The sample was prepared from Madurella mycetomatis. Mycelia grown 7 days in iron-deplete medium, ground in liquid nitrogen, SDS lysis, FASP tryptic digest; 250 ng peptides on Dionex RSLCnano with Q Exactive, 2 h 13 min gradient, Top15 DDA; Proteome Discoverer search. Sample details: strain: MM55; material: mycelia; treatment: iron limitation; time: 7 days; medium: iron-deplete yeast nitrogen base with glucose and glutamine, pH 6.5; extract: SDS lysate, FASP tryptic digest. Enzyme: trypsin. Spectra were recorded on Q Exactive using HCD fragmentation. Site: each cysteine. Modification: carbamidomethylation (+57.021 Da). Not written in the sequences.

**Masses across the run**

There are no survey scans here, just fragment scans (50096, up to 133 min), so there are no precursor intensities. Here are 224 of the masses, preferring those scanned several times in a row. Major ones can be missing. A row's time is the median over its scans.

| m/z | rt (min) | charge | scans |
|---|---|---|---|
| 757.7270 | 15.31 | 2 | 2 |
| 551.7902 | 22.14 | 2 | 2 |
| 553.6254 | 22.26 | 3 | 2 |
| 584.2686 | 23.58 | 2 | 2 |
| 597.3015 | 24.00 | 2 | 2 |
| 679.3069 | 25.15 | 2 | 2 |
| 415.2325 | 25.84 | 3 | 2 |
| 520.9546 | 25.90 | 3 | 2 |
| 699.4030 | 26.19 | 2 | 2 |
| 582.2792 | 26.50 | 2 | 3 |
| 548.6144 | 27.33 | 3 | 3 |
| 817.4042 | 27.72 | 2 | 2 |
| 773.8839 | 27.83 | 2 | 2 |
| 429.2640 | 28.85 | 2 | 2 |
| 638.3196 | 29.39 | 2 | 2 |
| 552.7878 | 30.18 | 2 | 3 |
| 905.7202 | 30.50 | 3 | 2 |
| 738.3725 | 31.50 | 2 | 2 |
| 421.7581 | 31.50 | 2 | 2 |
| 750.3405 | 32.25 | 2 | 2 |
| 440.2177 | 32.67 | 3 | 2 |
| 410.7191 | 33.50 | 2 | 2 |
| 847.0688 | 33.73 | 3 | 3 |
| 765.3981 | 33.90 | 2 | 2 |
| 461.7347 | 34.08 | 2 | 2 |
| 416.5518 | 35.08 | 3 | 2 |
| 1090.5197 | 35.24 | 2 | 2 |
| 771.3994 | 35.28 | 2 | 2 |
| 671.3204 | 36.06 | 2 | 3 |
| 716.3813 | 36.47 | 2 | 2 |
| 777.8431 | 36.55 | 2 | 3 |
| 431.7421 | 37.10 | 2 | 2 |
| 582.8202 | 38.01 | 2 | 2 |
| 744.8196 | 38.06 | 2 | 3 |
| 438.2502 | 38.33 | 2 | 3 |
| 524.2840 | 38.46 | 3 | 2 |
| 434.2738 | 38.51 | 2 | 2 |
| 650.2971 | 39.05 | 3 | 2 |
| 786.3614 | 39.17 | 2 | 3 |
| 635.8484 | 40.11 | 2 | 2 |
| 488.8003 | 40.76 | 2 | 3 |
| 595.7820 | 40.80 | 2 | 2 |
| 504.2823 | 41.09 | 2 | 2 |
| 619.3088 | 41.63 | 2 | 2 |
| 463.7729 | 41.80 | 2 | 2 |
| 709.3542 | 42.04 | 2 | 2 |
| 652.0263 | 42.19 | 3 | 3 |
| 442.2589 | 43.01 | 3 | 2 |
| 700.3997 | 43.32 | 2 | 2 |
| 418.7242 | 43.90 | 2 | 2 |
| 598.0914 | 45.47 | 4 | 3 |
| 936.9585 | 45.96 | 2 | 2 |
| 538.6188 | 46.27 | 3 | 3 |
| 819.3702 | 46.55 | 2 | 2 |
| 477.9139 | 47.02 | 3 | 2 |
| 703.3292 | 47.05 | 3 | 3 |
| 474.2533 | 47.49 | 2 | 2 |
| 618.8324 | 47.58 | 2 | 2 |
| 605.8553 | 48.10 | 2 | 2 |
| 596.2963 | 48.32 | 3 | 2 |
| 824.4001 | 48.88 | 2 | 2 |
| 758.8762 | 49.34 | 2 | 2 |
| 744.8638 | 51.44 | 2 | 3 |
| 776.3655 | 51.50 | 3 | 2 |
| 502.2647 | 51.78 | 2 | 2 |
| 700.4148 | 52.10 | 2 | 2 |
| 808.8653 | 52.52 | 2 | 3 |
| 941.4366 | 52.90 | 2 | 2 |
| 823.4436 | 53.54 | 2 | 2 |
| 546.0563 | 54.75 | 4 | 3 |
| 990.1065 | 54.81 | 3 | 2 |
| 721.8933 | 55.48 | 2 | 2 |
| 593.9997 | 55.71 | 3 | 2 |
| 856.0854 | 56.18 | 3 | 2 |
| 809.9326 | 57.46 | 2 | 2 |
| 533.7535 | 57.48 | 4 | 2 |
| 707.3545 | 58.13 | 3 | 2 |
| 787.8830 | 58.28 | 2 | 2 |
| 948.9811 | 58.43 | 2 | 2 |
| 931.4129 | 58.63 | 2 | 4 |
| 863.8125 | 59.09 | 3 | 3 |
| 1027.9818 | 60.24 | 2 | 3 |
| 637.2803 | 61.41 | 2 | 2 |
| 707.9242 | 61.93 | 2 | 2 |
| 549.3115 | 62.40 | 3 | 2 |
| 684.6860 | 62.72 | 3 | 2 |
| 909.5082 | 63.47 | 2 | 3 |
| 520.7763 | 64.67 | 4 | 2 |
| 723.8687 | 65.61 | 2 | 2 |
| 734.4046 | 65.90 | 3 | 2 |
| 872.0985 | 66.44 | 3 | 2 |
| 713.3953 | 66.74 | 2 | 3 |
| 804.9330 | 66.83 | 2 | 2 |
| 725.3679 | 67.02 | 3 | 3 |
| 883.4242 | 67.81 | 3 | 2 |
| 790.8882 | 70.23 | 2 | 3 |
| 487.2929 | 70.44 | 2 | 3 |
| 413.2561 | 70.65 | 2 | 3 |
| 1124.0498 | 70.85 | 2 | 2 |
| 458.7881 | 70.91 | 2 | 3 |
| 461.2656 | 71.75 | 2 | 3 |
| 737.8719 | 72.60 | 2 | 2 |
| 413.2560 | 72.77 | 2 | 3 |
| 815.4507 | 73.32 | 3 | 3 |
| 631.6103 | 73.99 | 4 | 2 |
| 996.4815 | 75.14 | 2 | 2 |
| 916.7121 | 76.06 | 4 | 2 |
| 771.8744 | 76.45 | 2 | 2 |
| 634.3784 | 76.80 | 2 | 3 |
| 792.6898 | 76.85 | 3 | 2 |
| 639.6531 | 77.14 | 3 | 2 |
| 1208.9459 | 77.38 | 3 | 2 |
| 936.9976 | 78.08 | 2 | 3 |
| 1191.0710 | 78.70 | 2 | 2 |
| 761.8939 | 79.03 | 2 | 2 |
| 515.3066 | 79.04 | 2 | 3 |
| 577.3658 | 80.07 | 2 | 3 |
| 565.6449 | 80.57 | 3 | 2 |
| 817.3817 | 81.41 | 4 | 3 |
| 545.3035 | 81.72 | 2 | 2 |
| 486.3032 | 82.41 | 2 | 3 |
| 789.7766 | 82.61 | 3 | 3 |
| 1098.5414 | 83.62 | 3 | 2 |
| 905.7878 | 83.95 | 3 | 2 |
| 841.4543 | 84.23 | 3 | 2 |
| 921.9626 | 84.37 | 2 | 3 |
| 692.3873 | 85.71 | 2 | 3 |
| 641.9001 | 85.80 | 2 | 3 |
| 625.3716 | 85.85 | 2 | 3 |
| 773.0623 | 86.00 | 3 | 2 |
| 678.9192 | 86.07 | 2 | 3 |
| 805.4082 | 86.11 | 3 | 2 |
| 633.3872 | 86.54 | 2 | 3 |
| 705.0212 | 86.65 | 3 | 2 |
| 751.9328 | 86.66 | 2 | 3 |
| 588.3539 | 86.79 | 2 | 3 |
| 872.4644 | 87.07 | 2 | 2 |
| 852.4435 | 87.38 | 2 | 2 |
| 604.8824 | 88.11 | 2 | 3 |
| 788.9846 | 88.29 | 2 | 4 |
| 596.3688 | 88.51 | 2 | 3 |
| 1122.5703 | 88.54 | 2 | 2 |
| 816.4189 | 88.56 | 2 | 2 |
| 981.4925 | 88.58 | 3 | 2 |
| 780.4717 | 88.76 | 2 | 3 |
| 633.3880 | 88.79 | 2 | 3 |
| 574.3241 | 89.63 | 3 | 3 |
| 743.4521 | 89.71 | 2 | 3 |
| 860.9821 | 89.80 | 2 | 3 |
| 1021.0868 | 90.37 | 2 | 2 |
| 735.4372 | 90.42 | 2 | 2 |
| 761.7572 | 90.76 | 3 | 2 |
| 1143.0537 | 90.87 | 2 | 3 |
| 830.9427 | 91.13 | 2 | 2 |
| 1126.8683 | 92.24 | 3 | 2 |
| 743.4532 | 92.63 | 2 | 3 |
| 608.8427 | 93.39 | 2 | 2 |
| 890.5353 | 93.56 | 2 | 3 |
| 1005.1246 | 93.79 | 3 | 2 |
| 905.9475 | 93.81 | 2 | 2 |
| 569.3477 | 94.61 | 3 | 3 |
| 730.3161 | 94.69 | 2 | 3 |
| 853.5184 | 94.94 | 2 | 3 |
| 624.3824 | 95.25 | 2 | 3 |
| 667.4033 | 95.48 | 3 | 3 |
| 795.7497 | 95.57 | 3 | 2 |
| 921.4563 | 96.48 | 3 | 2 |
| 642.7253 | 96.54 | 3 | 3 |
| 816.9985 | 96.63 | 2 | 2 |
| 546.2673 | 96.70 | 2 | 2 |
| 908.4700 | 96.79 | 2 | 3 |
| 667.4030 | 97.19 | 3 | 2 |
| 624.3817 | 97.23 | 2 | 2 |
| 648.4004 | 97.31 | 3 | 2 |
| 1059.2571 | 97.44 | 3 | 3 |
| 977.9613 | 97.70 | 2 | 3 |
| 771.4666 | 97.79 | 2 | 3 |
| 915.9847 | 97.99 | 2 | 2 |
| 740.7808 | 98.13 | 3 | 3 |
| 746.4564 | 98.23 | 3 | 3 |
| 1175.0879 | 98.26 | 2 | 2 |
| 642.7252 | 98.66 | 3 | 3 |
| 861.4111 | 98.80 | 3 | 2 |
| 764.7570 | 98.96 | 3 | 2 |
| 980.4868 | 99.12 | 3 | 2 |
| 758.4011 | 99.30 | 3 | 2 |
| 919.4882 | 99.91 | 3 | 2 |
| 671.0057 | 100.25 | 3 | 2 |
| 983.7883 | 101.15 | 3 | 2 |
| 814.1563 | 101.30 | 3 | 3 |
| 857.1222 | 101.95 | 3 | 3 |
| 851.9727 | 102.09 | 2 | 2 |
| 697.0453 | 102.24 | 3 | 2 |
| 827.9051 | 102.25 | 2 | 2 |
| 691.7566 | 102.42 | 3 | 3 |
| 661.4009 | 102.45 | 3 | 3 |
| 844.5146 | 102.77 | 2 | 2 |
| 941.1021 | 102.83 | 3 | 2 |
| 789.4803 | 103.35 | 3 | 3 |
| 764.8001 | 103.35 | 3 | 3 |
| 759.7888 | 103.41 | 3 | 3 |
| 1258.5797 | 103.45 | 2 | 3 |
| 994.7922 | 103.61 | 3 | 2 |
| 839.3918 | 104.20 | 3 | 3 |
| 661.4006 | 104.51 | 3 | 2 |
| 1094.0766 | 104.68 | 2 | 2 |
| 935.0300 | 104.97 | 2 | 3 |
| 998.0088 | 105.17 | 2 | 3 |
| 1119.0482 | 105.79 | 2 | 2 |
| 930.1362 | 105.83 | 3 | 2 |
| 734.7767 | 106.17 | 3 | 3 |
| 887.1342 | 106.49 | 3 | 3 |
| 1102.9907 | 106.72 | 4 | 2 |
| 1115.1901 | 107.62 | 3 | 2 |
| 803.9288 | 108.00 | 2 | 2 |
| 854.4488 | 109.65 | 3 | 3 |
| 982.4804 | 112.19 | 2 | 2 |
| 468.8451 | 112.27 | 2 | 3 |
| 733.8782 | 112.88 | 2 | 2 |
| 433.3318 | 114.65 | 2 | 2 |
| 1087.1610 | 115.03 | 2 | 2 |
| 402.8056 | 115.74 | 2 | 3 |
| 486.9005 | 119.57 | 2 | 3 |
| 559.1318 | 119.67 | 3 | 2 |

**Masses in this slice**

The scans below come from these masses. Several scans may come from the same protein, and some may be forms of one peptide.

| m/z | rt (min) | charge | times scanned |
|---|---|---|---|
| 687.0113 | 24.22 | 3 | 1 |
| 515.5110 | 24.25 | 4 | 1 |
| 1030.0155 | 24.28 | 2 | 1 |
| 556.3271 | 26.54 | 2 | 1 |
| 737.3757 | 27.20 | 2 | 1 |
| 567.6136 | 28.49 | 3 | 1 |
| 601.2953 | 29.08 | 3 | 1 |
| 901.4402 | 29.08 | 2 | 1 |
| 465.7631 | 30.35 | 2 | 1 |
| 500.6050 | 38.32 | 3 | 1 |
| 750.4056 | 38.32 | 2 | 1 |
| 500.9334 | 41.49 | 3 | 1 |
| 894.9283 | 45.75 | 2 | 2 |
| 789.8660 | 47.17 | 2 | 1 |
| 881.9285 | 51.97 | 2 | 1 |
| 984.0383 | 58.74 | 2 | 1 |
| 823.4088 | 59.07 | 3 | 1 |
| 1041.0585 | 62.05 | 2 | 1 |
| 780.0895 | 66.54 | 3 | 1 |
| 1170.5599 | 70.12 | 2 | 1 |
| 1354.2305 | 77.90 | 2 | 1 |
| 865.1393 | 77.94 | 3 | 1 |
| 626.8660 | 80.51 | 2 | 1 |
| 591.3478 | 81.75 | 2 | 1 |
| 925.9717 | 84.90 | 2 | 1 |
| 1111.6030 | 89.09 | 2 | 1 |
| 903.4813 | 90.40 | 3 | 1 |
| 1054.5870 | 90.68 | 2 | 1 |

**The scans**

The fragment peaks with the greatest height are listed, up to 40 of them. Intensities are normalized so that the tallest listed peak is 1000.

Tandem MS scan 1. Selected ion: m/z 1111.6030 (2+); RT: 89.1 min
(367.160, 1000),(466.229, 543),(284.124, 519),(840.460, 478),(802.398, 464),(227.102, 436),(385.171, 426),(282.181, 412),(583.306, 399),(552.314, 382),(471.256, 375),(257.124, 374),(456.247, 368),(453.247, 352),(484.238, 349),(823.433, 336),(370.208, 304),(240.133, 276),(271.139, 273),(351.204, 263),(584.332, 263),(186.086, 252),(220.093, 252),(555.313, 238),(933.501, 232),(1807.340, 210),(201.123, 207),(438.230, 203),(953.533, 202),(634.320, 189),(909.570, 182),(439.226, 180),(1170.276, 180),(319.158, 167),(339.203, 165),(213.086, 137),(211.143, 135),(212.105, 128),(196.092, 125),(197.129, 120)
Peaks accounted for: 220.093 (y2) | 319.158 (y3) | 802.398 (y8) | 186.086 (b2) | 257.124 (b3) | 370.208 (b4) | 471.256 (b5) | 840.460 (b9) | 953.533 (b10) | 453.247 (b5-H2O) | 552.314 (b6-H2O) | 823.433 (b9-NH3) | 271.139 (internal VGN) | 282.181 (internal PLA) | 284.124 (internal PEG) | 385.171 (internal PEGT) | 484.238 (internal PEGTV) | 583.306 (internal PEGTVV)
Best hit: NAALTVGNVLPLASVPEGTVVSN, probability 90%
From: Uncharacterized protein (MMYC01_202458, A0A175WC50)

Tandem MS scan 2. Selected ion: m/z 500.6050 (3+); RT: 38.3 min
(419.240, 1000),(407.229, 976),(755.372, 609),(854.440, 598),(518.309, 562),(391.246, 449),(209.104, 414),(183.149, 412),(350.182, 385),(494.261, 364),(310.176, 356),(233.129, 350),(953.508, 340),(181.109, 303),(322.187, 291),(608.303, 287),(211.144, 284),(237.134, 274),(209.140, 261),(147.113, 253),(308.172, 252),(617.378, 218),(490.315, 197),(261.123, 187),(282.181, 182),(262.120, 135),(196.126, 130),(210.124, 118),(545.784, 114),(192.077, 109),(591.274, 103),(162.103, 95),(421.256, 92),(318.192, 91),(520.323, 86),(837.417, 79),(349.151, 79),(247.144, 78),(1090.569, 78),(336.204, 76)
Peaks accounted for: 147.113 (y1) | 310.176 (y2) | 407.229 (y3) | 494.261 (y4) | 608.303 (y5) | 755.372 (y6) | 854.440 (y7) | 953.508 (y8) | 1090.569 (y9) | 545.784 (y9^2) | 591.274 (y5-NH3) | 837.417 (y7-NH3) | 282.181 (internal APL) | 308.172 (internal AHV) | 322.187 (internal LAH) | 336.204 (internal HVV) | 349.151 (internal FNS) | 419.240 (internal PLAH) | 421.256 (internal LAHV) | 518.309 (internal PLAHV) | 617.378 (internal PLAHVV)
Best hit: GAPLAHVVFNSPYK, probability 99%
From: Uncharacterized protein (MMYC01_202458, A0A175WC50)

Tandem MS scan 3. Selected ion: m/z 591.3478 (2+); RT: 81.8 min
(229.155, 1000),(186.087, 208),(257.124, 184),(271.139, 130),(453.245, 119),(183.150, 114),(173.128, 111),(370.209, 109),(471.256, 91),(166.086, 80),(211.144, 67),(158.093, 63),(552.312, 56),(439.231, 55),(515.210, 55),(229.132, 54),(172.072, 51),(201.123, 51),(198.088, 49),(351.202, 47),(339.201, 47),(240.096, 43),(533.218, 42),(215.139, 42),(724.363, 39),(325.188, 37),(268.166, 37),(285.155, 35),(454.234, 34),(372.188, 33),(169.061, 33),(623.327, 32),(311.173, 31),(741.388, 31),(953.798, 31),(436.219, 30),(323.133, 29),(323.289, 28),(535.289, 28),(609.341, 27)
Compared with scan 1, the neutral mass is about 1040.51 Da lighter. Shared peaks include that scan's b2, b3, b4 and b5.
Peaks accounted for: 229.155 (y2) | 186.087 (b2) | 257.124 (b3) | 370.209 (b4) | 471.256 (b5) | 741.388 (b8) | 211.144 (y2-H2O) | 169.061 (b2-NH3) | 240.096 (b3-NH3) | 453.245 (b5-H2O) | 454.234 (b5-NH3) | 552.312 (b6-H2O) | 609.341 (b7-H2O) | 724.363 (b8-NH3) | 158.093 (a2) | 229.132 (a3) | 172.072 (internal GN) | 173.128 (internal TV-CO) | 201.123 (internal TV) | 215.139 (internal LT) | 271.139 (internal VGN) | 372.188 (internal TVGN)
Best hit: NAALTVGNVLPL, probability 99%
From: Uncharacterized protein (MMYC01_202458, A0A175WC50)

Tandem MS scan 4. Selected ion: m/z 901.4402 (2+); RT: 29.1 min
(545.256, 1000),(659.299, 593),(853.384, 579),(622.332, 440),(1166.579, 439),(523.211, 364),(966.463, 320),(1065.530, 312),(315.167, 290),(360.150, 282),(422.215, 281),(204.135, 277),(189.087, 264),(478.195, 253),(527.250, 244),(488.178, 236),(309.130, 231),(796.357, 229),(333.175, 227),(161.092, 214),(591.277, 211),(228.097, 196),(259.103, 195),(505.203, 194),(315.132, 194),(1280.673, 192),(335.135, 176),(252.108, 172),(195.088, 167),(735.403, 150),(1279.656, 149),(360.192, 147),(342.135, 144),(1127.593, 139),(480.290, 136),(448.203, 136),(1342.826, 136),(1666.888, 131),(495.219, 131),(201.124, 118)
Peaks accounted for: 204.135 (y2) | 333.175 (y3) | 448.203 (y4) | 545.256 (y5) | 659.299 (y6) | 796.357 (y7) | 853.384 (y8) | 966.463 (y9) | 1065.530 (y10) | 1166.579 (y11) | 1279.656 (y12) | 189.087 (b2) | 360.150 (b4) | 523.211 (b5) | 315.167 (y3-H2O) | 527.250 (y5-H2O) | 228.097 (b3-H2O) | 505.203 (b5-H2O) | 161.092 (a2) | 495.219 (a5) | 195.088 (internal GH) | 201.124 (internal TV) | 252.108 (internal HN) | 259.103 (internal SGN) | 309.130 (internal GHN) | 335.135 (internal GNY) | 422.215 (internal IGHN)
Best hit: TSGNYITVIGHNPDEGK, probability 99%
From: Uncharacterized protein (MMYC01_202458, A0A175WC50)

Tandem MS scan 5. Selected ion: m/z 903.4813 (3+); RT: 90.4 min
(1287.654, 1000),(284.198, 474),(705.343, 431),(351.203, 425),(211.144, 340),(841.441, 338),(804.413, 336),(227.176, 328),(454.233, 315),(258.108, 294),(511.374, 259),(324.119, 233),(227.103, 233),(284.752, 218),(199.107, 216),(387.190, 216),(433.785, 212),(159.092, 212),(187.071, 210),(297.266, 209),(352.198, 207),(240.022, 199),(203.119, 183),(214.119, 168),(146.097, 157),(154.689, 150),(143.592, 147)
Peaks accounted for: 705.343 (y6) | 804.413 (y7) | 1287.654 (y12) | 187.071 (b2) | 258.108 (b3) | 841.441 (b9) | 387.190 (y3-H2O) | 454.233 (b5-H2O) | 199.107 (internal PE-CO) | 211.144 (internal LP) | 214.119 (internal NV) | 227.103 (internal PE)
Best hit: N[Deamidated]AALTVGNVLPLASVPEGTVVSNVEEK, probability 55%
From: Uncharacterized protein (MMYC01_202458, A0A175WC50), if the peptide is right

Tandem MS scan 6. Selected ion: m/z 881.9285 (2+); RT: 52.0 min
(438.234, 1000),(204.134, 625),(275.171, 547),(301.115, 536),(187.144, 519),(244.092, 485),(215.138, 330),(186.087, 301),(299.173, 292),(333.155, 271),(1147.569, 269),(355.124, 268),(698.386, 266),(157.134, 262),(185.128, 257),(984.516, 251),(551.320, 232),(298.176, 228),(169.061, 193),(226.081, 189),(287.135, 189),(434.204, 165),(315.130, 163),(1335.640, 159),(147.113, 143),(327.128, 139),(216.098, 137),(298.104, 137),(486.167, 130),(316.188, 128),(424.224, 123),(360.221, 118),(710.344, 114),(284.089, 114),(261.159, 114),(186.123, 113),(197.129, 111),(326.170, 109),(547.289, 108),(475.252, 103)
Peaks accounted for: 147.113 (y1) | 204.134 (y2) | 275.171 (y3) | 438.234 (y4) | 551.320 (y5) | 698.386 (y6) | 984.516 (y9) | 1147.569 (y10) | 1335.640 (y12) | 185.128 (b2) | 299.173 (b3) | 186.123 (y2-H2O) | 157.134 (a2) | 186.087 (internal AN) | 216.098 (internal NE-CO) | 226.081 (internal NE-H2O) | 244.092 (internal NE) | 261.159 (internal FI) | 287.135 (internal TGQ) | 301.115 (internal NEG) | 315.130 (internal ANE) | 333.155 (internal GQF) | 424.224 (internal FIY) | 434.204 (internal TGQF)
Best hit: IANEGMYTGQFIYAGK, probability 99%
From: Uncharacterized protein (MMYC01_202458, A0A175WC50)

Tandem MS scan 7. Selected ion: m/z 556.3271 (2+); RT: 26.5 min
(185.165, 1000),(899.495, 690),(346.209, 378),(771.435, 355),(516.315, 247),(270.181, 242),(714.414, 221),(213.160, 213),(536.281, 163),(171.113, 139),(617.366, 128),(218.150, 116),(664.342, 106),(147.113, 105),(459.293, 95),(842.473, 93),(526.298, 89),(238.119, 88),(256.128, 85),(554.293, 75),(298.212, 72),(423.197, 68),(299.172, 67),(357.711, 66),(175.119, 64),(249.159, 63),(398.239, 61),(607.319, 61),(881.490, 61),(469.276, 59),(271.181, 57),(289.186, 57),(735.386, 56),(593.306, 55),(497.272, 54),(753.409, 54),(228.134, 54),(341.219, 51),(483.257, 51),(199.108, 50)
Peaks accounted for: none
Best hit: no peptide assigned

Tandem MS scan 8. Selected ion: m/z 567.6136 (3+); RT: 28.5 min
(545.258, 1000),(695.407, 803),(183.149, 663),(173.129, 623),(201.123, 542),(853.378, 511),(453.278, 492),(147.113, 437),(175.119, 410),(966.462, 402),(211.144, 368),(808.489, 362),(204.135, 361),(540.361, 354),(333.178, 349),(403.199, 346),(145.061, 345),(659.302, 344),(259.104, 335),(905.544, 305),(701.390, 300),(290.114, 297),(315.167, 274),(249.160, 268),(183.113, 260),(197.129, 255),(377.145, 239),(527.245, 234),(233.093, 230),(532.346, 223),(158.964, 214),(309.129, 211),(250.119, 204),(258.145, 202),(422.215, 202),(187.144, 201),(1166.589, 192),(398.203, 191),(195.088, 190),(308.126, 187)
Compared with scan 4, this peptide measures about 101.05 Da lighter. Shared peaks include that scan's y2, y3, y5, y6, y8, y9 and y11. Shifted by that mass: scan 4's b4 to 259.104 (b3 here).
Peaks accounted for: 147.113 (y1) | 204.135 (y2) | 333.178 (y3) | 545.258 (y5) | 659.302 (y6) | 853.378 (y8) | 966.462 (y9) | 1166.589 (y11) | 145.061 (b2) | 259.104 (b3) | 315.167 (y3-H2O) | 527.245 (y5-H2O) | 309.129 (internal GHN) | 422.215 (internal IGHN)
Best hit: SGNYITVIGHNPDEGK, probability 99%
From: Uncharacterized protein (MMYC01_202458, A0A175WC50)

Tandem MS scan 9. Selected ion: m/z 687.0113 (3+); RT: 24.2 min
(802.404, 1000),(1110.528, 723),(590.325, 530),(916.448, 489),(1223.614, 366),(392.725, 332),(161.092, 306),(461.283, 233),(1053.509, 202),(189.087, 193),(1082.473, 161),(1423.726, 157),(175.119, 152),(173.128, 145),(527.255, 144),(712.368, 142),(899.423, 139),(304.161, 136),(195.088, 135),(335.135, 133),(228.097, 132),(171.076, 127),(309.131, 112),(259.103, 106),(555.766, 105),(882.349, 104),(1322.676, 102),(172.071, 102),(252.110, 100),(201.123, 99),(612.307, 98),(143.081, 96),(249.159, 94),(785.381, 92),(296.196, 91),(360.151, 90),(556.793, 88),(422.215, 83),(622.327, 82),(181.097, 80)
Relative to scan 4, this peptide measures about 257.15 Da heavier. Recurring here: scan 4's b2 and b4. Shifted by that mass: that scan's y2 to 461.283 (y4 here), y3 to 590.325 (y5 here), y5 to 802.404 (y7 here), y6 to 916.448 (y8 here), y7 to 1053.509 (y9 here).
Peaks accounted for: 175.119 (y1) | 461.283 (y4) | 590.325 (y5) | 802.404 (y7) | 916.448 (y8) | 1053.509 (y9) | 527.255 (y9^2) | 1110.528 (y10) | 555.766 (y10^2) | 1223.614 (y11) | 612.307 (y11^2) | 1322.676 (y12) | 1423.726 (y13) | 712.368 (y13^2) | 189.087 (b2) | 360.151 (b4) | 785.381 (y7-NH3) | 899.423 (y8-NH3) | 171.076 (b2-H2O) | 228.097 (b3-H2O) | 161.092 (a2) | 172.071 (internal GN) | 173.128 (internal TV-CO) | 195.088 (internal GH) | 201.123 (internal TV) | 252.110 (internal HN) | 259.103 (internal SGN) | 309.131 (internal GHN) | 335.135 (internal GNY) | 422.215 (internal IGHN)
Best hit: TSGNYITVIGHNPDEGKTR, probability 99%
From: Uncharacterized protein (MMYC01_202458, A0A175WC50)

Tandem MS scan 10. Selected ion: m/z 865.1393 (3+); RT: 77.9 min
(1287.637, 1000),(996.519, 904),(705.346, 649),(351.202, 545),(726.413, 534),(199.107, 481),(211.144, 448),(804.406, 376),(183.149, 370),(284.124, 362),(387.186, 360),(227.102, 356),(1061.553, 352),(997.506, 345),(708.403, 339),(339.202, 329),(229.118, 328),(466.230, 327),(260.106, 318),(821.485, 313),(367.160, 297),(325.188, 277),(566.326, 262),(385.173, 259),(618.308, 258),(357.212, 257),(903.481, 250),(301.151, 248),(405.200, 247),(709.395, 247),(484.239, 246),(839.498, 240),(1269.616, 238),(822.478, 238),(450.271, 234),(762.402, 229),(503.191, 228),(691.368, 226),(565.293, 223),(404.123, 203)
Peaks accounted for: 405.200 (y3) | 618.308 (y5) | 705.346 (y6) | 804.406 (y7) | 903.481 (y8) | 1061.553 (y10) | 1287.637 (y12) | 357.212 (b4) | 726.413 (b8) | 839.498 (b9) | 387.186 (y3-H2O) | 1269.616 (y12-H2O) | 339.202 (b4-H2O) | 708.403 (b8-H2O) | 709.395 (b8-NH3) | 821.485 (b9-H2O) | 822.478 (b9-NH3) | 183.149 (internal LP-CO) | 199.107 (internal PE-CO) | 211.144 (internal LP) | 227.102 (internal PE) | 229.118 (internal VE) | 284.124 (internal PEG) | 301.151 (internal VSN) | 385.173 (internal PEGT) | 484.239 (internal PEGTV)
Best hit: AALTVGNVLPLASVPEGTVVSNVEEK, probability 90%
From: Uncharacterized protein (MMYC01_202458, A0A175WC50)

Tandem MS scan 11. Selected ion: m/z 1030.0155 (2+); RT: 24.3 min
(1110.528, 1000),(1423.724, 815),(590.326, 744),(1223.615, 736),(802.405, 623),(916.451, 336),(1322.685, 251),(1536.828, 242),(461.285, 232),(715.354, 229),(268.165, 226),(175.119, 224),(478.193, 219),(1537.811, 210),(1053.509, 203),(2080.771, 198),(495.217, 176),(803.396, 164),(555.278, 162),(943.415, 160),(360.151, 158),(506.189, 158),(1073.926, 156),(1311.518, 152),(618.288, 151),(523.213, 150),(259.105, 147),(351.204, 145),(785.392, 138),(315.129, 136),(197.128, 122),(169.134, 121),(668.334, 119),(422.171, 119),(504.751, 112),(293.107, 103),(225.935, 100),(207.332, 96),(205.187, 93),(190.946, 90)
The same neutral mass as scan 9, at another charge and at about the same time. Shared peaks include scan 9's y5, y7, y8, y9, y10, y11, y12 and y13.
Peaks accounted for: 175.119 (y1) | 461.285 (y4) | 590.326 (y5) | 802.405 (y7) | 916.451 (y8) | 1053.509 (y9) | 1110.528 (y10) | 1223.615 (y11) | 1322.685 (y12) | 1423.724 (y13) | 1536.828 (y14) | 360.151 (b4) | 523.213 (b5) | 506.189 (b5-NH3) | 618.288 (b6-H2O) | 495.217 (a5) | 259.105 (internal SGN) | 422.171 (internal SGNY)
Best hit: TSGNYITVIGHNPDEGKTR, probability 99%
From: Uncharacterized protein (MMYC01_202458, A0A175WC50)

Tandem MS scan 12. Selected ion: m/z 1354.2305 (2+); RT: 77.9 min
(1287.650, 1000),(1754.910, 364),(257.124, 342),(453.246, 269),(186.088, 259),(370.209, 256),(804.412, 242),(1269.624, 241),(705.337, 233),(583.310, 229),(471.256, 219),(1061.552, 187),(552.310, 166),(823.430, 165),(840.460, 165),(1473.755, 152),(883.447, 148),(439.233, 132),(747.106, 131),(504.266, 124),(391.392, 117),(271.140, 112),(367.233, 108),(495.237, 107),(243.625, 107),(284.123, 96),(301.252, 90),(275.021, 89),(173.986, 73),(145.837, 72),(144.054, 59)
Against scan 10, the neutral mass is about 114.05 Da heavier. Shared peaks include that scan's y6, y7, y10 and y12. Shifted by that mass: scan 10's b4 to 471.256 (b5 here), b8 to 840.460 (b9 here).
Peaks accounted for: 504.266 (y4) | 705.337 (y6) | 804.412 (y7) | 1061.552 (y10) | 1287.650 (y12) | 1473.755 (y14) | 1754.910 (y17) | 186.088 (b2) | 257.124 (b3) | 370.209 (b4) | 471.256 (b5) | 840.460 (b9) | 1269.624 (y12-H2O) | 453.246 (b5-H2O) | 552.310 (b6-H2O) | 823.430 (b9-NH3) | 271.140 (internal VGN) | 284.123 (internal PEG) | 583.310 (internal PEGTVV)
Best hit: NAALTVGNVLPLASVPEGTVVSNVEEK, probability 90%
From: Uncharacterized protein (MMYC01_202458, A0A175WC50)

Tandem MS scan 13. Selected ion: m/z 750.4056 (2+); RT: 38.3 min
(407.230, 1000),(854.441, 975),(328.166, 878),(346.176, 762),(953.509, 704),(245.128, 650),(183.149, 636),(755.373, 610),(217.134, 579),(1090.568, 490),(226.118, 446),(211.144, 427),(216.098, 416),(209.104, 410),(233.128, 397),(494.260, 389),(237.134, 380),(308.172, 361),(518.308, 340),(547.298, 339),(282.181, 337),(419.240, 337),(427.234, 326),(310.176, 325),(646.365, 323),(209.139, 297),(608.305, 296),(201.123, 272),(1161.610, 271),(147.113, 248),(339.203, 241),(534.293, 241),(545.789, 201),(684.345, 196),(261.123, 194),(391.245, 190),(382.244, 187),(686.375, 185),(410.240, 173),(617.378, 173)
Same neutral mass as scan 2, in a different charge state and at about the same time. Shared peaks include that scan's y3, y4, y5, y6, y7, y8, y9 and y9^2.
Peaks accounted for: 147.113 (y1) | 310.176 (y2) | 407.230 (y3) | 494.260 (y4) | 608.305 (y5) | 755.373 (y6) | 854.441 (y7) | 953.509 (y8) | 1090.568 (y9) | 545.789 (y9^2) | 1161.610 (y10) | 686.375 (y12^2) | 226.118 (b3) | 339.203 (b4) | 410.240 (b5) | 547.298 (b6) | 646.365 (b7) | 382.244 (a5) | 183.149 (internal PL-CO) | 209.104 (internal AH) | 209.139 (internal HV-CO) | 211.144 (internal PL) | 233.128 (internal PY-CO) | 237.134 (internal HV) | 261.123 (internal PY) | 282.181 (internal APL) | 308.172 (internal AHV) | 419.240 (internal PLAH) | 518.308 (internal PLAHV) | 617.378 (internal PLAHVV)
Best hit: GAPLAHVVFNSPYK, probability 99%
From: Uncharacterized protein (MMYC01_202458, A0A175WC50)

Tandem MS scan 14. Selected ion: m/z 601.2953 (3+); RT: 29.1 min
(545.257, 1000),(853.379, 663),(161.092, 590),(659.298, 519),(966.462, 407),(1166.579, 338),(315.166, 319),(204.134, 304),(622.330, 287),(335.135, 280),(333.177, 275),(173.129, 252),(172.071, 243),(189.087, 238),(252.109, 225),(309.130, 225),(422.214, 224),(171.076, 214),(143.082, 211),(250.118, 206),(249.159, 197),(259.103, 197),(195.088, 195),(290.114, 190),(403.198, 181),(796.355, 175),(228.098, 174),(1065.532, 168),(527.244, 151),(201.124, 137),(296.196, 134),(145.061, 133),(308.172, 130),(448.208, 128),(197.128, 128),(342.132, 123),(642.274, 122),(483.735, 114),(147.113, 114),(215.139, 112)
Same neutral mass as scan 4, in a different charge state and at about the same time. The peaks in common include that scan's y4, y5, y6, y7, y8, y9, y10 and y11.
Peaks accounted for: 147.113 (y1) | 204.134 (y2) | 333.177 (y3) | 448.208 (y4) | 545.257 (y5) | 659.298 (y6) | 796.355 (y7) | 853.379 (y8) | 966.462 (y9) | 483.735 (y9^2) | 1065.532 (y10) | 1166.579 (y11) | 189.087 (b2) | 315.166 (y3-H2O) | 527.244 (y5-H2O) | 642.274 (y6-NH3) | 171.076 (b2-H2O) | 228.098 (b3-H2O) | 161.092 (a2) | 145.061 (internal SG) | 172.071 (internal GN) | 173.129 (internal TV-CO) | 195.088 (internal GH) | 197.128 (internal IT-H2O) | 201.124 (internal TV) | 215.139 (internal IT) | 252.109 (internal HN) | 259.103 (internal SGN) | 308.172 (internal IGH) | 309.130 (internal GHN) | 335.135 (internal GNY) | 422.214 (internal IGHN)
Best hit: TSGNYITVIGHNPDEGK, probability 99%
From: Uncharacterized protein (MMYC01_202458, A0A175WC50)

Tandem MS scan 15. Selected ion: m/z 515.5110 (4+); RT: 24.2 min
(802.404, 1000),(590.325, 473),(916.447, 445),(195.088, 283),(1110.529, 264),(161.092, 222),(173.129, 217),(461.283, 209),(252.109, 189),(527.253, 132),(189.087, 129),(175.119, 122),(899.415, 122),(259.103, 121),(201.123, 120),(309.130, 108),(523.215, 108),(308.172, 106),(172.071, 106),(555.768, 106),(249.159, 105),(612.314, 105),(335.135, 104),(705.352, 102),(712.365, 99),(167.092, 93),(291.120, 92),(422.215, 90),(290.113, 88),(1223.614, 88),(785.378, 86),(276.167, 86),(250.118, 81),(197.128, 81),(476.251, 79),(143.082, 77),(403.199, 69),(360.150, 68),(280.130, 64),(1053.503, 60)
The same neutral mass as scan 11, at another charge and at about the same time. The peaks in common include scan 11's y1, y4, y5, y7, y8, y9, y10 and y11.
Peaks accounted for: 175.119 (y1) | 276.167 (y2) | 461.283 (y4) | 590.325 (y5) | 705.352 (y6) | 802.404 (y7) | 916.447 (y8) | 1053.503 (y9) | 527.253 (y9^2) | 1110.529 (y10) | 555.768 (y10^2) | 1223.614 (y11) | 612.314 (y11^2) | 712.365 (y13^2) | 189.087 (b2) | 360.150 (b4) | 523.215 (b5) | 785.378 (y7-NH3) | 899.415 (y8-NH3) | 161.092 (a2) | 167.092 (internal GH-CO) | 172.071 (internal GN) | 173.129 (internal TV-CO) | 195.088 (internal GH) | 201.123 (internal TV) | 252.109 (internal HN) | 259.103 (internal SGN) | 308.172 (internal IGH) | 309.130 (internal GHN) | 335.135 (internal GNY) | 422.215 (internal IGHN)
Best hit: TSGNYITVIGHNPDEGKTR, probability 99%
From: Uncharacterized protein (MMYC01_202458, A0A175WC50)

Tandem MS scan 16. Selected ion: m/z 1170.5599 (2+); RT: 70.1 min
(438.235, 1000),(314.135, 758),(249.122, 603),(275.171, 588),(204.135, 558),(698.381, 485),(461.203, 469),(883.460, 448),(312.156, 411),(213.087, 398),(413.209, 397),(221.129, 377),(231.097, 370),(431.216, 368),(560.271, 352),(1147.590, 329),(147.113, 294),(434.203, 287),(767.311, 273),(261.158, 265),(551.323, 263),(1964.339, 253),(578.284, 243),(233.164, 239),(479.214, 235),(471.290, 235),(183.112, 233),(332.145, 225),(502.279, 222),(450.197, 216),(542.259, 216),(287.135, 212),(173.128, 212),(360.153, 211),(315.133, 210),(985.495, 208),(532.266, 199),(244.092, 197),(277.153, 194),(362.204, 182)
Against scan 6, the neutral mass is about 577.26 Da heavier. Recurring here: that scan's y1, y2, y3, y4, y5, y6 and y10.
Peaks accounted for: 147.113 (y1) | 204.135 (y2) | 275.171 (y3) | 438.235 (y4) | 551.323 (y5) | 698.381 (y6) | 883.460 (y8) | 1147.590 (y10) | 431.216 (b4) | 578.284 (b5) | 183.112 (b2-H2O) | 312.156 (b3-H2O) | 413.209 (b4-H2O) | 560.271 (b5-H2O) | 173.128 (a2) | 213.087 (internal TE-H2O) | 221.129 (internal TF-CO) | 231.097 (internal TE) | 233.164 (internal FI-CO) | 244.092 (internal NE) | 249.122 (internal TF) | 261.158 (internal FI) | 277.153 (internal IY) | 287.135 (internal TGQ) | 314.135 (internal TET-H2O) | 332.145 (internal TET) | 434.203 (internal TGQF) | 450.197 (internal YTGQ) | 479.214 (internal TETF)
Best hit: VTETFIANEGMYTGQFIYAGK, probability 99%
From: Uncharacterized protein (MMYC01_202458, A0A175WC50)

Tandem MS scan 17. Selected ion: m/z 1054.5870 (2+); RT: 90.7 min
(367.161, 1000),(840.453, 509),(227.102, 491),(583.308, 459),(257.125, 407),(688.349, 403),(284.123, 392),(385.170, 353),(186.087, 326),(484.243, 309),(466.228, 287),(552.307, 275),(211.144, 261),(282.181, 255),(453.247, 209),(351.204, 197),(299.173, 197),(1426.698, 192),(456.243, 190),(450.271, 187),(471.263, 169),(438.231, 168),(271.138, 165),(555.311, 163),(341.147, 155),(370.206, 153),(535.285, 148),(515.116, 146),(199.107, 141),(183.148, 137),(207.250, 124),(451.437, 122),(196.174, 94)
Against scan 1, this peptide measures about 114.03 Da lighter. The peaks in common include that scan's b2, b3, b4, b5 and b9. Moved by the same mass: that scan's y8 to 688.349 (y7 here).
Peaks accounted for: 688.349 (y7) | 186.087 (b2) | 257.125 (b3) | 370.206 (b4) | 471.263 (b5) | 840.453 (b9) | 453.247 (b5-H2O) | 552.307 (b6-H2O) | 271.138 (internal VGN) | 282.181 (internal PLA) | 284.123 (internal PEG) | 385.170 (internal PEGT) | 484.243 (internal PEGTV) | 583.308 (internal PEGTVV)
Best hit: NAALTVGNVLPLASVPEGTVVS, probability 90%
From: Uncharacterized protein (MMYC01_202458, A0A175WC50)

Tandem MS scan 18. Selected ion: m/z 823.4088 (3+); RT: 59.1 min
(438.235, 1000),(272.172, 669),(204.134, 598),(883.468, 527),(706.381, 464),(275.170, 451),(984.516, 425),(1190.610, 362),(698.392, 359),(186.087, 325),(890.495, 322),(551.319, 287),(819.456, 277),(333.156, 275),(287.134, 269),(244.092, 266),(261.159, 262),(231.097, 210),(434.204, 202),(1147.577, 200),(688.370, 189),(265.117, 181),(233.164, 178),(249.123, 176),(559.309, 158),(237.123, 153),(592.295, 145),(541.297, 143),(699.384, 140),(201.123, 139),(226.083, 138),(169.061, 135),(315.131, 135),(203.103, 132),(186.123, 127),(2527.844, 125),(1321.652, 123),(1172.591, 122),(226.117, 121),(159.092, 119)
Compared with scan 16, this peptide measures about 128.10 Da heavier. Shared peaks include scan 16's y2, y3, y4, y5, y6, y8 and y10. Shifted by that mass: scan 16's b4 to 559.309 (b5 here), b5 to 706.381 (b6 here).
Peaks accounted for: 204.134 (y2) | 275.170 (y3) | 438.235 (y4) | 551.319 (y5) | 698.392 (y6) | 883.468 (y8) | 984.516 (y9) | 1147.577 (y10) | 559.309 (b5) | 706.381 (b6) | 819.456 (b7) | 890.495 (b8) | 1190.610 (b11) | 1321.652 (b12) | 186.123 (y2-H2O) | 541.297 (b5-H2O) | 688.370 (b6-H2O) | 1172.591 (b11-H2O) | 186.087 (internal AN) | 201.123 (internal VT) | 203.103 (internal TE-CO) | 226.083 (internal NE-H2O) | 231.097 (internal TE) | 233.164 (internal FI-CO) | 237.123 (internal YT-CO) | 244.092 (internal NE) | 249.123 (internal TF) | 261.159 (internal FI) | 265.117 (internal YT) | 287.134 (internal TGQ) | 315.131 (internal ANE) | 333.156 (internal GQF) | 434.204 (internal TGQF)
Best hit: KVTETFIANEGMYTGQFIYAGK, probability 99%
From: Uncharacterized protein (MMYC01_202458, A0A175WC50)

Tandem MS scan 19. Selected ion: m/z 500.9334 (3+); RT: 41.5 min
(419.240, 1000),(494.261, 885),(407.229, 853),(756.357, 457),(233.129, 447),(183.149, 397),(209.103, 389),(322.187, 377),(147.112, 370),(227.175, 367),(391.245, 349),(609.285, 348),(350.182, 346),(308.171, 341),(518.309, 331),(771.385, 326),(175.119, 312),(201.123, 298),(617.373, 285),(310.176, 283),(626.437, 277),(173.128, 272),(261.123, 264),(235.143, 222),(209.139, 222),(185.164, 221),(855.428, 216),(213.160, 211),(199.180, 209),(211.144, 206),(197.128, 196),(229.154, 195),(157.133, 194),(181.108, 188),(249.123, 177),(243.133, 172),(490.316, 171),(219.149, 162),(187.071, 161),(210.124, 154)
Relative to scan 13, the neutral mass is about 0.98 Da heavier. Shared peaks include that scan's y1, y2, y3 and y4. Moved by the same mass: scan 13's y5 to 609.285, y6 to 756.357, y7 to 855.428.
Peaks accounted for: 147.112 (y1) | 310.176 (y2) | 407.229 (y3) | 494.261 (y4) | 609.285 (y5) | 756.357 (y6) | 855.428 (y7) | 308.171 (internal AHV) | 322.187 (internal LAH) | 419.240 (internal PLAH) | 518.309 (internal PLAHV) | 617.373 (internal PLAHVV)
Best hit: GAPLAHVVFN[Deamidated]SPYK, probability 99%
From: Uncharacterized protein (MMYC01_202458, A0A175WC50)

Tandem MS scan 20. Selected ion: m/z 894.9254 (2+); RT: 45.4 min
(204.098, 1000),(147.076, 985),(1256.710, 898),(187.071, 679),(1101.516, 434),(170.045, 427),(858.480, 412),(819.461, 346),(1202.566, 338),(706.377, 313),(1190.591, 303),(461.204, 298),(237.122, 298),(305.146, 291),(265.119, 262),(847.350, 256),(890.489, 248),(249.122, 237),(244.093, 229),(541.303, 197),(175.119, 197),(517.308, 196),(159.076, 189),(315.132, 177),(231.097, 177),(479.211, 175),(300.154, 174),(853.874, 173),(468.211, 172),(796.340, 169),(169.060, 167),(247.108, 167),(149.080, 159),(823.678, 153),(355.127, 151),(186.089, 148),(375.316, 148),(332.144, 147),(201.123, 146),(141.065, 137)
Against scan 18, this peptide measures about 679.37 Da lighter. The peaks in common include that scan's b6 and b7. Shifted by that mass: that scan's y8 to 204.098 (y2 here), y9 to 305.146 (y3 here), y10 to 468.211 (y4 here).
Peaks accounted for: 147.076 (y1) | 204.098 (y2) | 305.146 (y3) | 468.211 (y4) | 706.377 (b6) | 819.461 (b7) | 186.089 (y2-H2O) | 187.071 (y2-NH3) | 541.303 (b5-H2O) | 315.132 (internal ANE) | 332.144 (internal TET) | 479.211 (internal TETF)
Best hit: KVTETFIANEGMYTGQ, probability 99%
From: Uncharacterized protein (MMYC01_202458, A0A175WC50)

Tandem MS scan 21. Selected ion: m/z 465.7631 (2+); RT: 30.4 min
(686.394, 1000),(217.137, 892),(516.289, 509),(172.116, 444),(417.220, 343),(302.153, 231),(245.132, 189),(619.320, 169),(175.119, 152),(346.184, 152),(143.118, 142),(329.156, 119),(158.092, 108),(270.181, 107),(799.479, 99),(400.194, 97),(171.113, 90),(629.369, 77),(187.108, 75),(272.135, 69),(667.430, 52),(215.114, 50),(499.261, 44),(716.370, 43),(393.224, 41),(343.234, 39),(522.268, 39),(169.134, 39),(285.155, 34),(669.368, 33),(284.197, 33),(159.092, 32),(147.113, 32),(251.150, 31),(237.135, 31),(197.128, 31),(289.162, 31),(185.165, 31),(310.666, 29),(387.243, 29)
Peaks accounted for: 175.119 (y1) | 289.162 (y3) | 346.184 (y4) | 417.220 (y5) | 516.289 (y6) | 629.369 (y7) | 686.394 (y8) | 799.479 (y9) | 245.132 (b2) | 302.153 (b3) | 158.092 (y1-NH3) | 215.114 (y2-NH3) | 272.135 (y3-NH3) | 329.156 (y4-NH3) | 400.194 (y5-NH3) | 499.261 (y6-NH3) | 669.368 (y8-NH3) | 217.137 (a2) | 143.118 (internal IG-CO) | 171.113 (internal IG) | 270.181 (internal GIV) | 284.197 (internal IGI) | 285.155 (internal VAGG)
Best hit: MIGIVAGGGR, probability 99%
From: Uncharacterized protein (MMYC01_202458, A0A175WC50)

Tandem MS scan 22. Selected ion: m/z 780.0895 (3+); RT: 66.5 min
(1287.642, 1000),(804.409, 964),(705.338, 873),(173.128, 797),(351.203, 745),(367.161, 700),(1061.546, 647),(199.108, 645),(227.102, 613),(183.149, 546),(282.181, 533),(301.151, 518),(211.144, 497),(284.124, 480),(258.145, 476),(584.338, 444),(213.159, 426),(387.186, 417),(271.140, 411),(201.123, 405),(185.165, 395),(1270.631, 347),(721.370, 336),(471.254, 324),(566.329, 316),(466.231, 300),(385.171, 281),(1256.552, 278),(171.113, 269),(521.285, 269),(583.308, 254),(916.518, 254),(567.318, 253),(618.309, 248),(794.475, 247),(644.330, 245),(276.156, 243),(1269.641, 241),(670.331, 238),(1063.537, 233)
Relative to scan 10, this peptide measures about 255.15 Da lighter. The peaks in common include scan 10's y5, y6, y7, y10 and y12. Moved by the same mass: scan 10's b8 to 471.254 (b5 here), b9 to 584.338 (b6 here).
Peaks accounted for: 276.156 (y2) | 618.309 (y5) | 705.338 (y6) | 804.409 (y7) | 1061.546 (y10) | 1287.642 (y12) | 644.330 (y12^2) | 201.123 (b2) | 258.145 (b3) | 471.254 (b5) | 584.338 (b6) | 794.475 (b8) | 387.186 (y3-H2O) | 1269.641 (y12-H2O) | 566.329 (b6-H2O) | 567.318 (b6-NH3) | 173.128 (a2) | 183.149 (internal LP-CO) | 185.165 (internal VL-CO) | 199.108 (internal PE-CO) | 211.144 (internal LP) | 213.159 (internal VL) | 227.102 (internal PE) | 271.140 (internal VGN) | 282.181 (internal PLA) | 284.124 (internal PEG) | 301.151 (internal VSN) | 385.171 (internal PEGT) | 583.308 (internal PEGTVV)
Best hit: TVGNVLPLASVPEGTVVSNVEEK, probability 98%
From: Uncharacterized protein (MMYC01_202458, A0A175WC50)

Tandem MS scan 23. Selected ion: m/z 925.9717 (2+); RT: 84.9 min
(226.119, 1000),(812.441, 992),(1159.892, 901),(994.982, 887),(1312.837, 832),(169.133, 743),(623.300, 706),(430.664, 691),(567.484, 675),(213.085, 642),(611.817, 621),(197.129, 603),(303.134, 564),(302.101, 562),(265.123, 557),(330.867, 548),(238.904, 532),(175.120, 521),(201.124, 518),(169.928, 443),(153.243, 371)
Peaks accounted for: none
Best hit: unidentified

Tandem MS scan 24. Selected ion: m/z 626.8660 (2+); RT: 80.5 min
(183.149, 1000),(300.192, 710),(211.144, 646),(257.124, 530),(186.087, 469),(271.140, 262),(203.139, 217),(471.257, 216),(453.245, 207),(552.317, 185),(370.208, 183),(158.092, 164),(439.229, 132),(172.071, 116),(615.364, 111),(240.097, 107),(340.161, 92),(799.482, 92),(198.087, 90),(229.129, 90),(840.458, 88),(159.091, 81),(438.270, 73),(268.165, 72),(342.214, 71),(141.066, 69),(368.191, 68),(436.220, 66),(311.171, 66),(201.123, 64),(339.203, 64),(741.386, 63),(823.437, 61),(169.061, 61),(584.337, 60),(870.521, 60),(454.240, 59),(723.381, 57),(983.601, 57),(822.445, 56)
Against scan 3, the neutral mass is about 71.04 Da heavier. Recurring here: scan 3's b2, b3, b4, b5 and b8. Moved by the same mass: that scan's y2 to 300.192 (y3 here).
Peaks accounted for: 203.139 (y2) | 300.192 (y3) | 186.087 (b2) | 257.124 (b3) | 370.208 (b4) | 471.257 (b5) | 741.386 (b8) | 840.458 (b9) | 169.061 (b2-NH3) | 240.097 (b3-NH3) | 453.245 (b5-H2O) | 552.317 (b6-H2O) | 723.381 (b8-H2O) | 822.445 (b9-H2O) | 823.437 (b9-NH3) | 158.092 (a2) | 229.129 (a3) | 342.214 (a4) | 172.071 (internal GN) | 183.149 (internal LP-CO) | 201.123 (internal TV) | 211.144 (internal LP) | 271.140 (internal VGN)
Best hit: NAALTVGNVLPLA, probability 99%
From: Uncharacterized protein (MMYC01_202458, A0A175WC50)

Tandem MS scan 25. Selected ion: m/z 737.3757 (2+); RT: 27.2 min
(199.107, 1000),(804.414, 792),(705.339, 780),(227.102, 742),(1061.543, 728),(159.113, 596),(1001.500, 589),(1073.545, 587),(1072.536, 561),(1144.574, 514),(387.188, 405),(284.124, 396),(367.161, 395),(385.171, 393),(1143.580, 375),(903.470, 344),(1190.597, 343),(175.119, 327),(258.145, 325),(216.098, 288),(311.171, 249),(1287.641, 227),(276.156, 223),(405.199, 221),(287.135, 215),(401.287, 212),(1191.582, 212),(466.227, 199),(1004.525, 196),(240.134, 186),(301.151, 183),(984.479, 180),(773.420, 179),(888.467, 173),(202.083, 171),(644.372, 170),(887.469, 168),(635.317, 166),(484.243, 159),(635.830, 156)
Against scan 22, the neutral mass is about 864.51 Da lighter. Shared peaks include that scan's y2, y6, y7, y10 and y12.
Peaks accounted for: 276.156 (y2) | 405.199 (y3) | 705.339 (y6) | 804.414 (y7) | 903.470 (y8) | 1004.525 (y9) | 1061.543 (y10) | 1190.597 (y11) | 1287.641 (y12) | 258.145 (y2-H2O) | 387.188 (y3-H2O) | 635.317 (y12-H2O^2) | 159.113 (a2) | 284.124 (internal PEG) | 301.151 (internal VSN) | 385.171 (internal PEGT) | 484.243 (internal PEGTV)
Best hit: SVPEGTVVSNVEEK, probability 99%
From: Uncharacterized protein (MMYC01_202458, A0A175WC50)

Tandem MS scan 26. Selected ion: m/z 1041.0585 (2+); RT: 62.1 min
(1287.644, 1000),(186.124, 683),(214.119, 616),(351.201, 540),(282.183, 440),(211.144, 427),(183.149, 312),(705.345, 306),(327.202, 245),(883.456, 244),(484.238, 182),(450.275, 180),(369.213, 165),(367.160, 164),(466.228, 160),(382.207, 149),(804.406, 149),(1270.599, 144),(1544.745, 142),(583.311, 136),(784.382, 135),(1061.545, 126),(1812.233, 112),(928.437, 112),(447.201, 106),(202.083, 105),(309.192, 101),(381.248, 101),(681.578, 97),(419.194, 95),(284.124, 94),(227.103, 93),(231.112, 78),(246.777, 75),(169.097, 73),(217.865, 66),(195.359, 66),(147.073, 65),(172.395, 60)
Compared with scan 22, the neutral mass is about 257.14 Da lighter. Recurring here: scan 22's y6, y7, y10 and y12. Shifted by that mass: that scan's b6 to 327.202 (b3 here).
Peaks accounted for: 705.345 (y6) | 804.406 (y7) | 1061.545 (y10) | 1287.644 (y12) | 214.119 (b2) | 327.202 (b3) | 309.192 (b3-H2O) | 186.124 (a2) | 183.149 (internal LP-CO) | 202.083 (internal SN) | 211.144 (internal LP) | 227.103 (internal PE) | 282.183 (internal PLA) | 284.124 (internal PEG) | 369.213 (internal PLAS) | 484.238 (internal PEGTV) | 583.311 (internal PEGTVV)
Best hit: NVLPLASVPEGTVVSNVEEK, probability 90%
From: Uncharacterized protein (MMYC01_202458, A0A175WC50)

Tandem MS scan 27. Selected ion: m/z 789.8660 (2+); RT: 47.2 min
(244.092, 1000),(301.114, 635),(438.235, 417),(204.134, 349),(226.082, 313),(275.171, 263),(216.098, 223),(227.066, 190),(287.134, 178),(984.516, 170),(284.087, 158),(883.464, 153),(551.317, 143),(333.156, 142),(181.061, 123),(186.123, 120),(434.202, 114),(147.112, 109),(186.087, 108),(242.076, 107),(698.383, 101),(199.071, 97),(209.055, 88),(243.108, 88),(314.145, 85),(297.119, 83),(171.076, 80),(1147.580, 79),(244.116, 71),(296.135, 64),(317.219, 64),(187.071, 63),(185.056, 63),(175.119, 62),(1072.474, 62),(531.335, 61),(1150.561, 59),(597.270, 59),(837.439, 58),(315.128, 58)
Against scan 6, this peptide measures about 184.12 Da lighter. The peaks in common include scan 6's y1, y2, y3, y4, y5, y6, y9 and y10.
Peaks accounted for: 147.112 (y1) | 204.134 (y2) | 275.171 (y3) | 438.235 (y4) | 551.317 (y5) | 698.383 (y6) | 883.464 (y8) | 984.516 (y9) | 1147.580 (y10) | 244.092 (b2) | 301.114 (b3) | 186.123 (y2-H2O) | 226.082 (b2-H2O) | 227.066 (b2-NH3) | 284.087 (b3-NH3) | 216.098 (a2) | 186.087 (internal GQ) | 187.071 (internal EG) | 287.134 (internal TGQ) | 333.156 (internal GQF) | 434.202 (internal TGQF)
Best hit: NEGMYTGQFIYAGK, probability 99%
From: Uncharacterized protein (MMYC01_202458, A0A175WC50)

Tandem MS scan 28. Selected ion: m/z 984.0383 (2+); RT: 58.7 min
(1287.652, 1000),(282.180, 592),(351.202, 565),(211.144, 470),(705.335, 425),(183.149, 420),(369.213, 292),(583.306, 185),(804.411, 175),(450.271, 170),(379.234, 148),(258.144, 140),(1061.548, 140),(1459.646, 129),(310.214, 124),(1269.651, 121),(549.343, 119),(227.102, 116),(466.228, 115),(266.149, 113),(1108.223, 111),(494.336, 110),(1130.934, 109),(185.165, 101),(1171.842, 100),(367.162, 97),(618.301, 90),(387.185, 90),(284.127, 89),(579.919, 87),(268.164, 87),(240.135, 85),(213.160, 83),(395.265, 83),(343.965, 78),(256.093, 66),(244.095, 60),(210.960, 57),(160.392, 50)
Compared with scan 26, this peptide measures about 114.04 Da lighter. Recurring here: that scan's y6, y7, y10 and y12. Moved by the same mass: scan 26's b3 to 213.160 (b2 here).
Peaks accounted for: 618.301 (y5) | 705.335 (y6) | 804.411 (y7) | 1061.548 (y10) | 1287.652 (y12) | 213.160 (b2) | 310.214 (b3) | 494.336 (b5) | 258.144 (y2-H2O) | 387.185 (y3-H2O) | 1269.651 (y12-H2O) | 185.165 (a2) | 282.180 (internal PLA) | 284.127 (internal PEG) | 369.213 (internal PLAS) | 395.265 (internal LPLA) | 583.306 (internal PEGTVV)
Best hit: VLPLASVPEGTVVSNVEEK, probability 90%
From: Uncharacterized protein (MMYC01_202458, A0A175WC50)

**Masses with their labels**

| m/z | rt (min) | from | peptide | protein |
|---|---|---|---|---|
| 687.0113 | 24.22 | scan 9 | TSGNYITVIGHNPDEGKTR | Uncharacterized protein (A0A175WC50) |
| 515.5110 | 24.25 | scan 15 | TSGNYITVIGHNPDEGKTR | Uncharacterized protein (A0A175WC50) |
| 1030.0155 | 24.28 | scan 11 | TSGNYITVIGHNPDEGKTR | Uncharacterized protein (A0A175WC50) |
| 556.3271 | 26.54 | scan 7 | no label | - |
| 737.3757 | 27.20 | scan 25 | SVPEGTVVSNVEEK | Uncharacterized protein (A0A175WC50) |
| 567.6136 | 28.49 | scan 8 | SGNYITVIGHNPDEGK | Uncharacterized protein (A0A175WC50) |
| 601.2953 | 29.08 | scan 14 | TSGNYITVIGHNPDEGK | Uncharacterized protein (A0A175WC50) |
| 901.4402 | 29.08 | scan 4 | TSGNYITVIGHNPDEGK | Uncharacterized protein (A0A175WC50) |
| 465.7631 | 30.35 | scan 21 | MIGIVAGGGR | Uncharacterized protein (A0A175WC50) |
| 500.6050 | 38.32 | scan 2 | GAPLAHVVFNSPYK | Uncharacterized protein (A0A175WC50) |
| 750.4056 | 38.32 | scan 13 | GAPLAHVVFNSPYK | Uncharacterized protein (A0A175WC50) |
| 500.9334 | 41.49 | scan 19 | GAPLAHVVFN[Deamidated]SPYK | Uncharacterized protein (A0A175WC50) |
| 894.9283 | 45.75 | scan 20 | KVTETFIANEGMYTGQ | Uncharacterized protein (A0A175WC50) |
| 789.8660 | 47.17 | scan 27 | NEGMYTGQFIYAGK | Uncharacterized protein (A0A175WC50) |
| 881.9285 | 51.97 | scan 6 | IANEGMYTGQFIYAGK | Uncharacterized protein (A0A175WC50) |
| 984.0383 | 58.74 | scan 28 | VLPLASVPEGTVVSNVEEK | Uncharacterized protein (A0A175WC50) |
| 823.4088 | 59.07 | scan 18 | KVTETFIANEGMYTGQFIYAGK | Uncharacterized protein (A0A175WC50) |
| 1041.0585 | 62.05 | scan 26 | NVLPLASVPEGTVVSNVEEK | Uncharacterized protein (A0A175WC50) |
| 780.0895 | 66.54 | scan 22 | TVGNVLPLASVPEGTVVSNVEEK | Uncharacterized protein (A0A175WC50) |
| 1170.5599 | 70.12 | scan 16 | VTETFIANEGMYTGQFIYAGK | Uncharacterized protein (A0A175WC50) |
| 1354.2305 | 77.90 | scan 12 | NAALTVGNVLPLASVPEGTVVSNVEEK | Uncharacterized protein (A0A175WC50) |
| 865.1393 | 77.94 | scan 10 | AALTVGNVLPLASVPEGTVVSNVEEK | Uncharacterized protein (A0A175WC50) |
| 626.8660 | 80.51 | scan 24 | NAALTVGNVLPLA | Uncharacterized protein (A0A175WC50) |
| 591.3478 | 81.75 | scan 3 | NAALTVGNVLPL | Uncharacterized protein (A0A175WC50) |
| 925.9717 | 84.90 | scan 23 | no label | - |
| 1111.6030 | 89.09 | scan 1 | NAALTVGNVLPLASVPEGTVVSN | Uncharacterized protein (A0A175WC50) |
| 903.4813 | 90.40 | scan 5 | N[Deamidated]AALTVGNVLPLASVPEGTVVSNVEEK (uncertain) | Uncharacterized protein (A0A175WC50), if the peptide is right |
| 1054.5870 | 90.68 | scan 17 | NAALTVGNVLPLASVPEGTVVS | Uncharacterized protein (A0A175WC50) |

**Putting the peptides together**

- Scans 1, 2, 3, 4, 6, 8, 9, 10, 11, 12, 13, 14, 15, 16, 17, 18, 19, 20, 21, 22, 24, 25, 26, 27 and 28: 20 peptides of Uncharacterized protein (MMYC01_202458, A0A175WC50). These scans cover residues 55-68, 71-119, 129-147 and 165-174 of its 254 residues. Scan 5 may belong here too.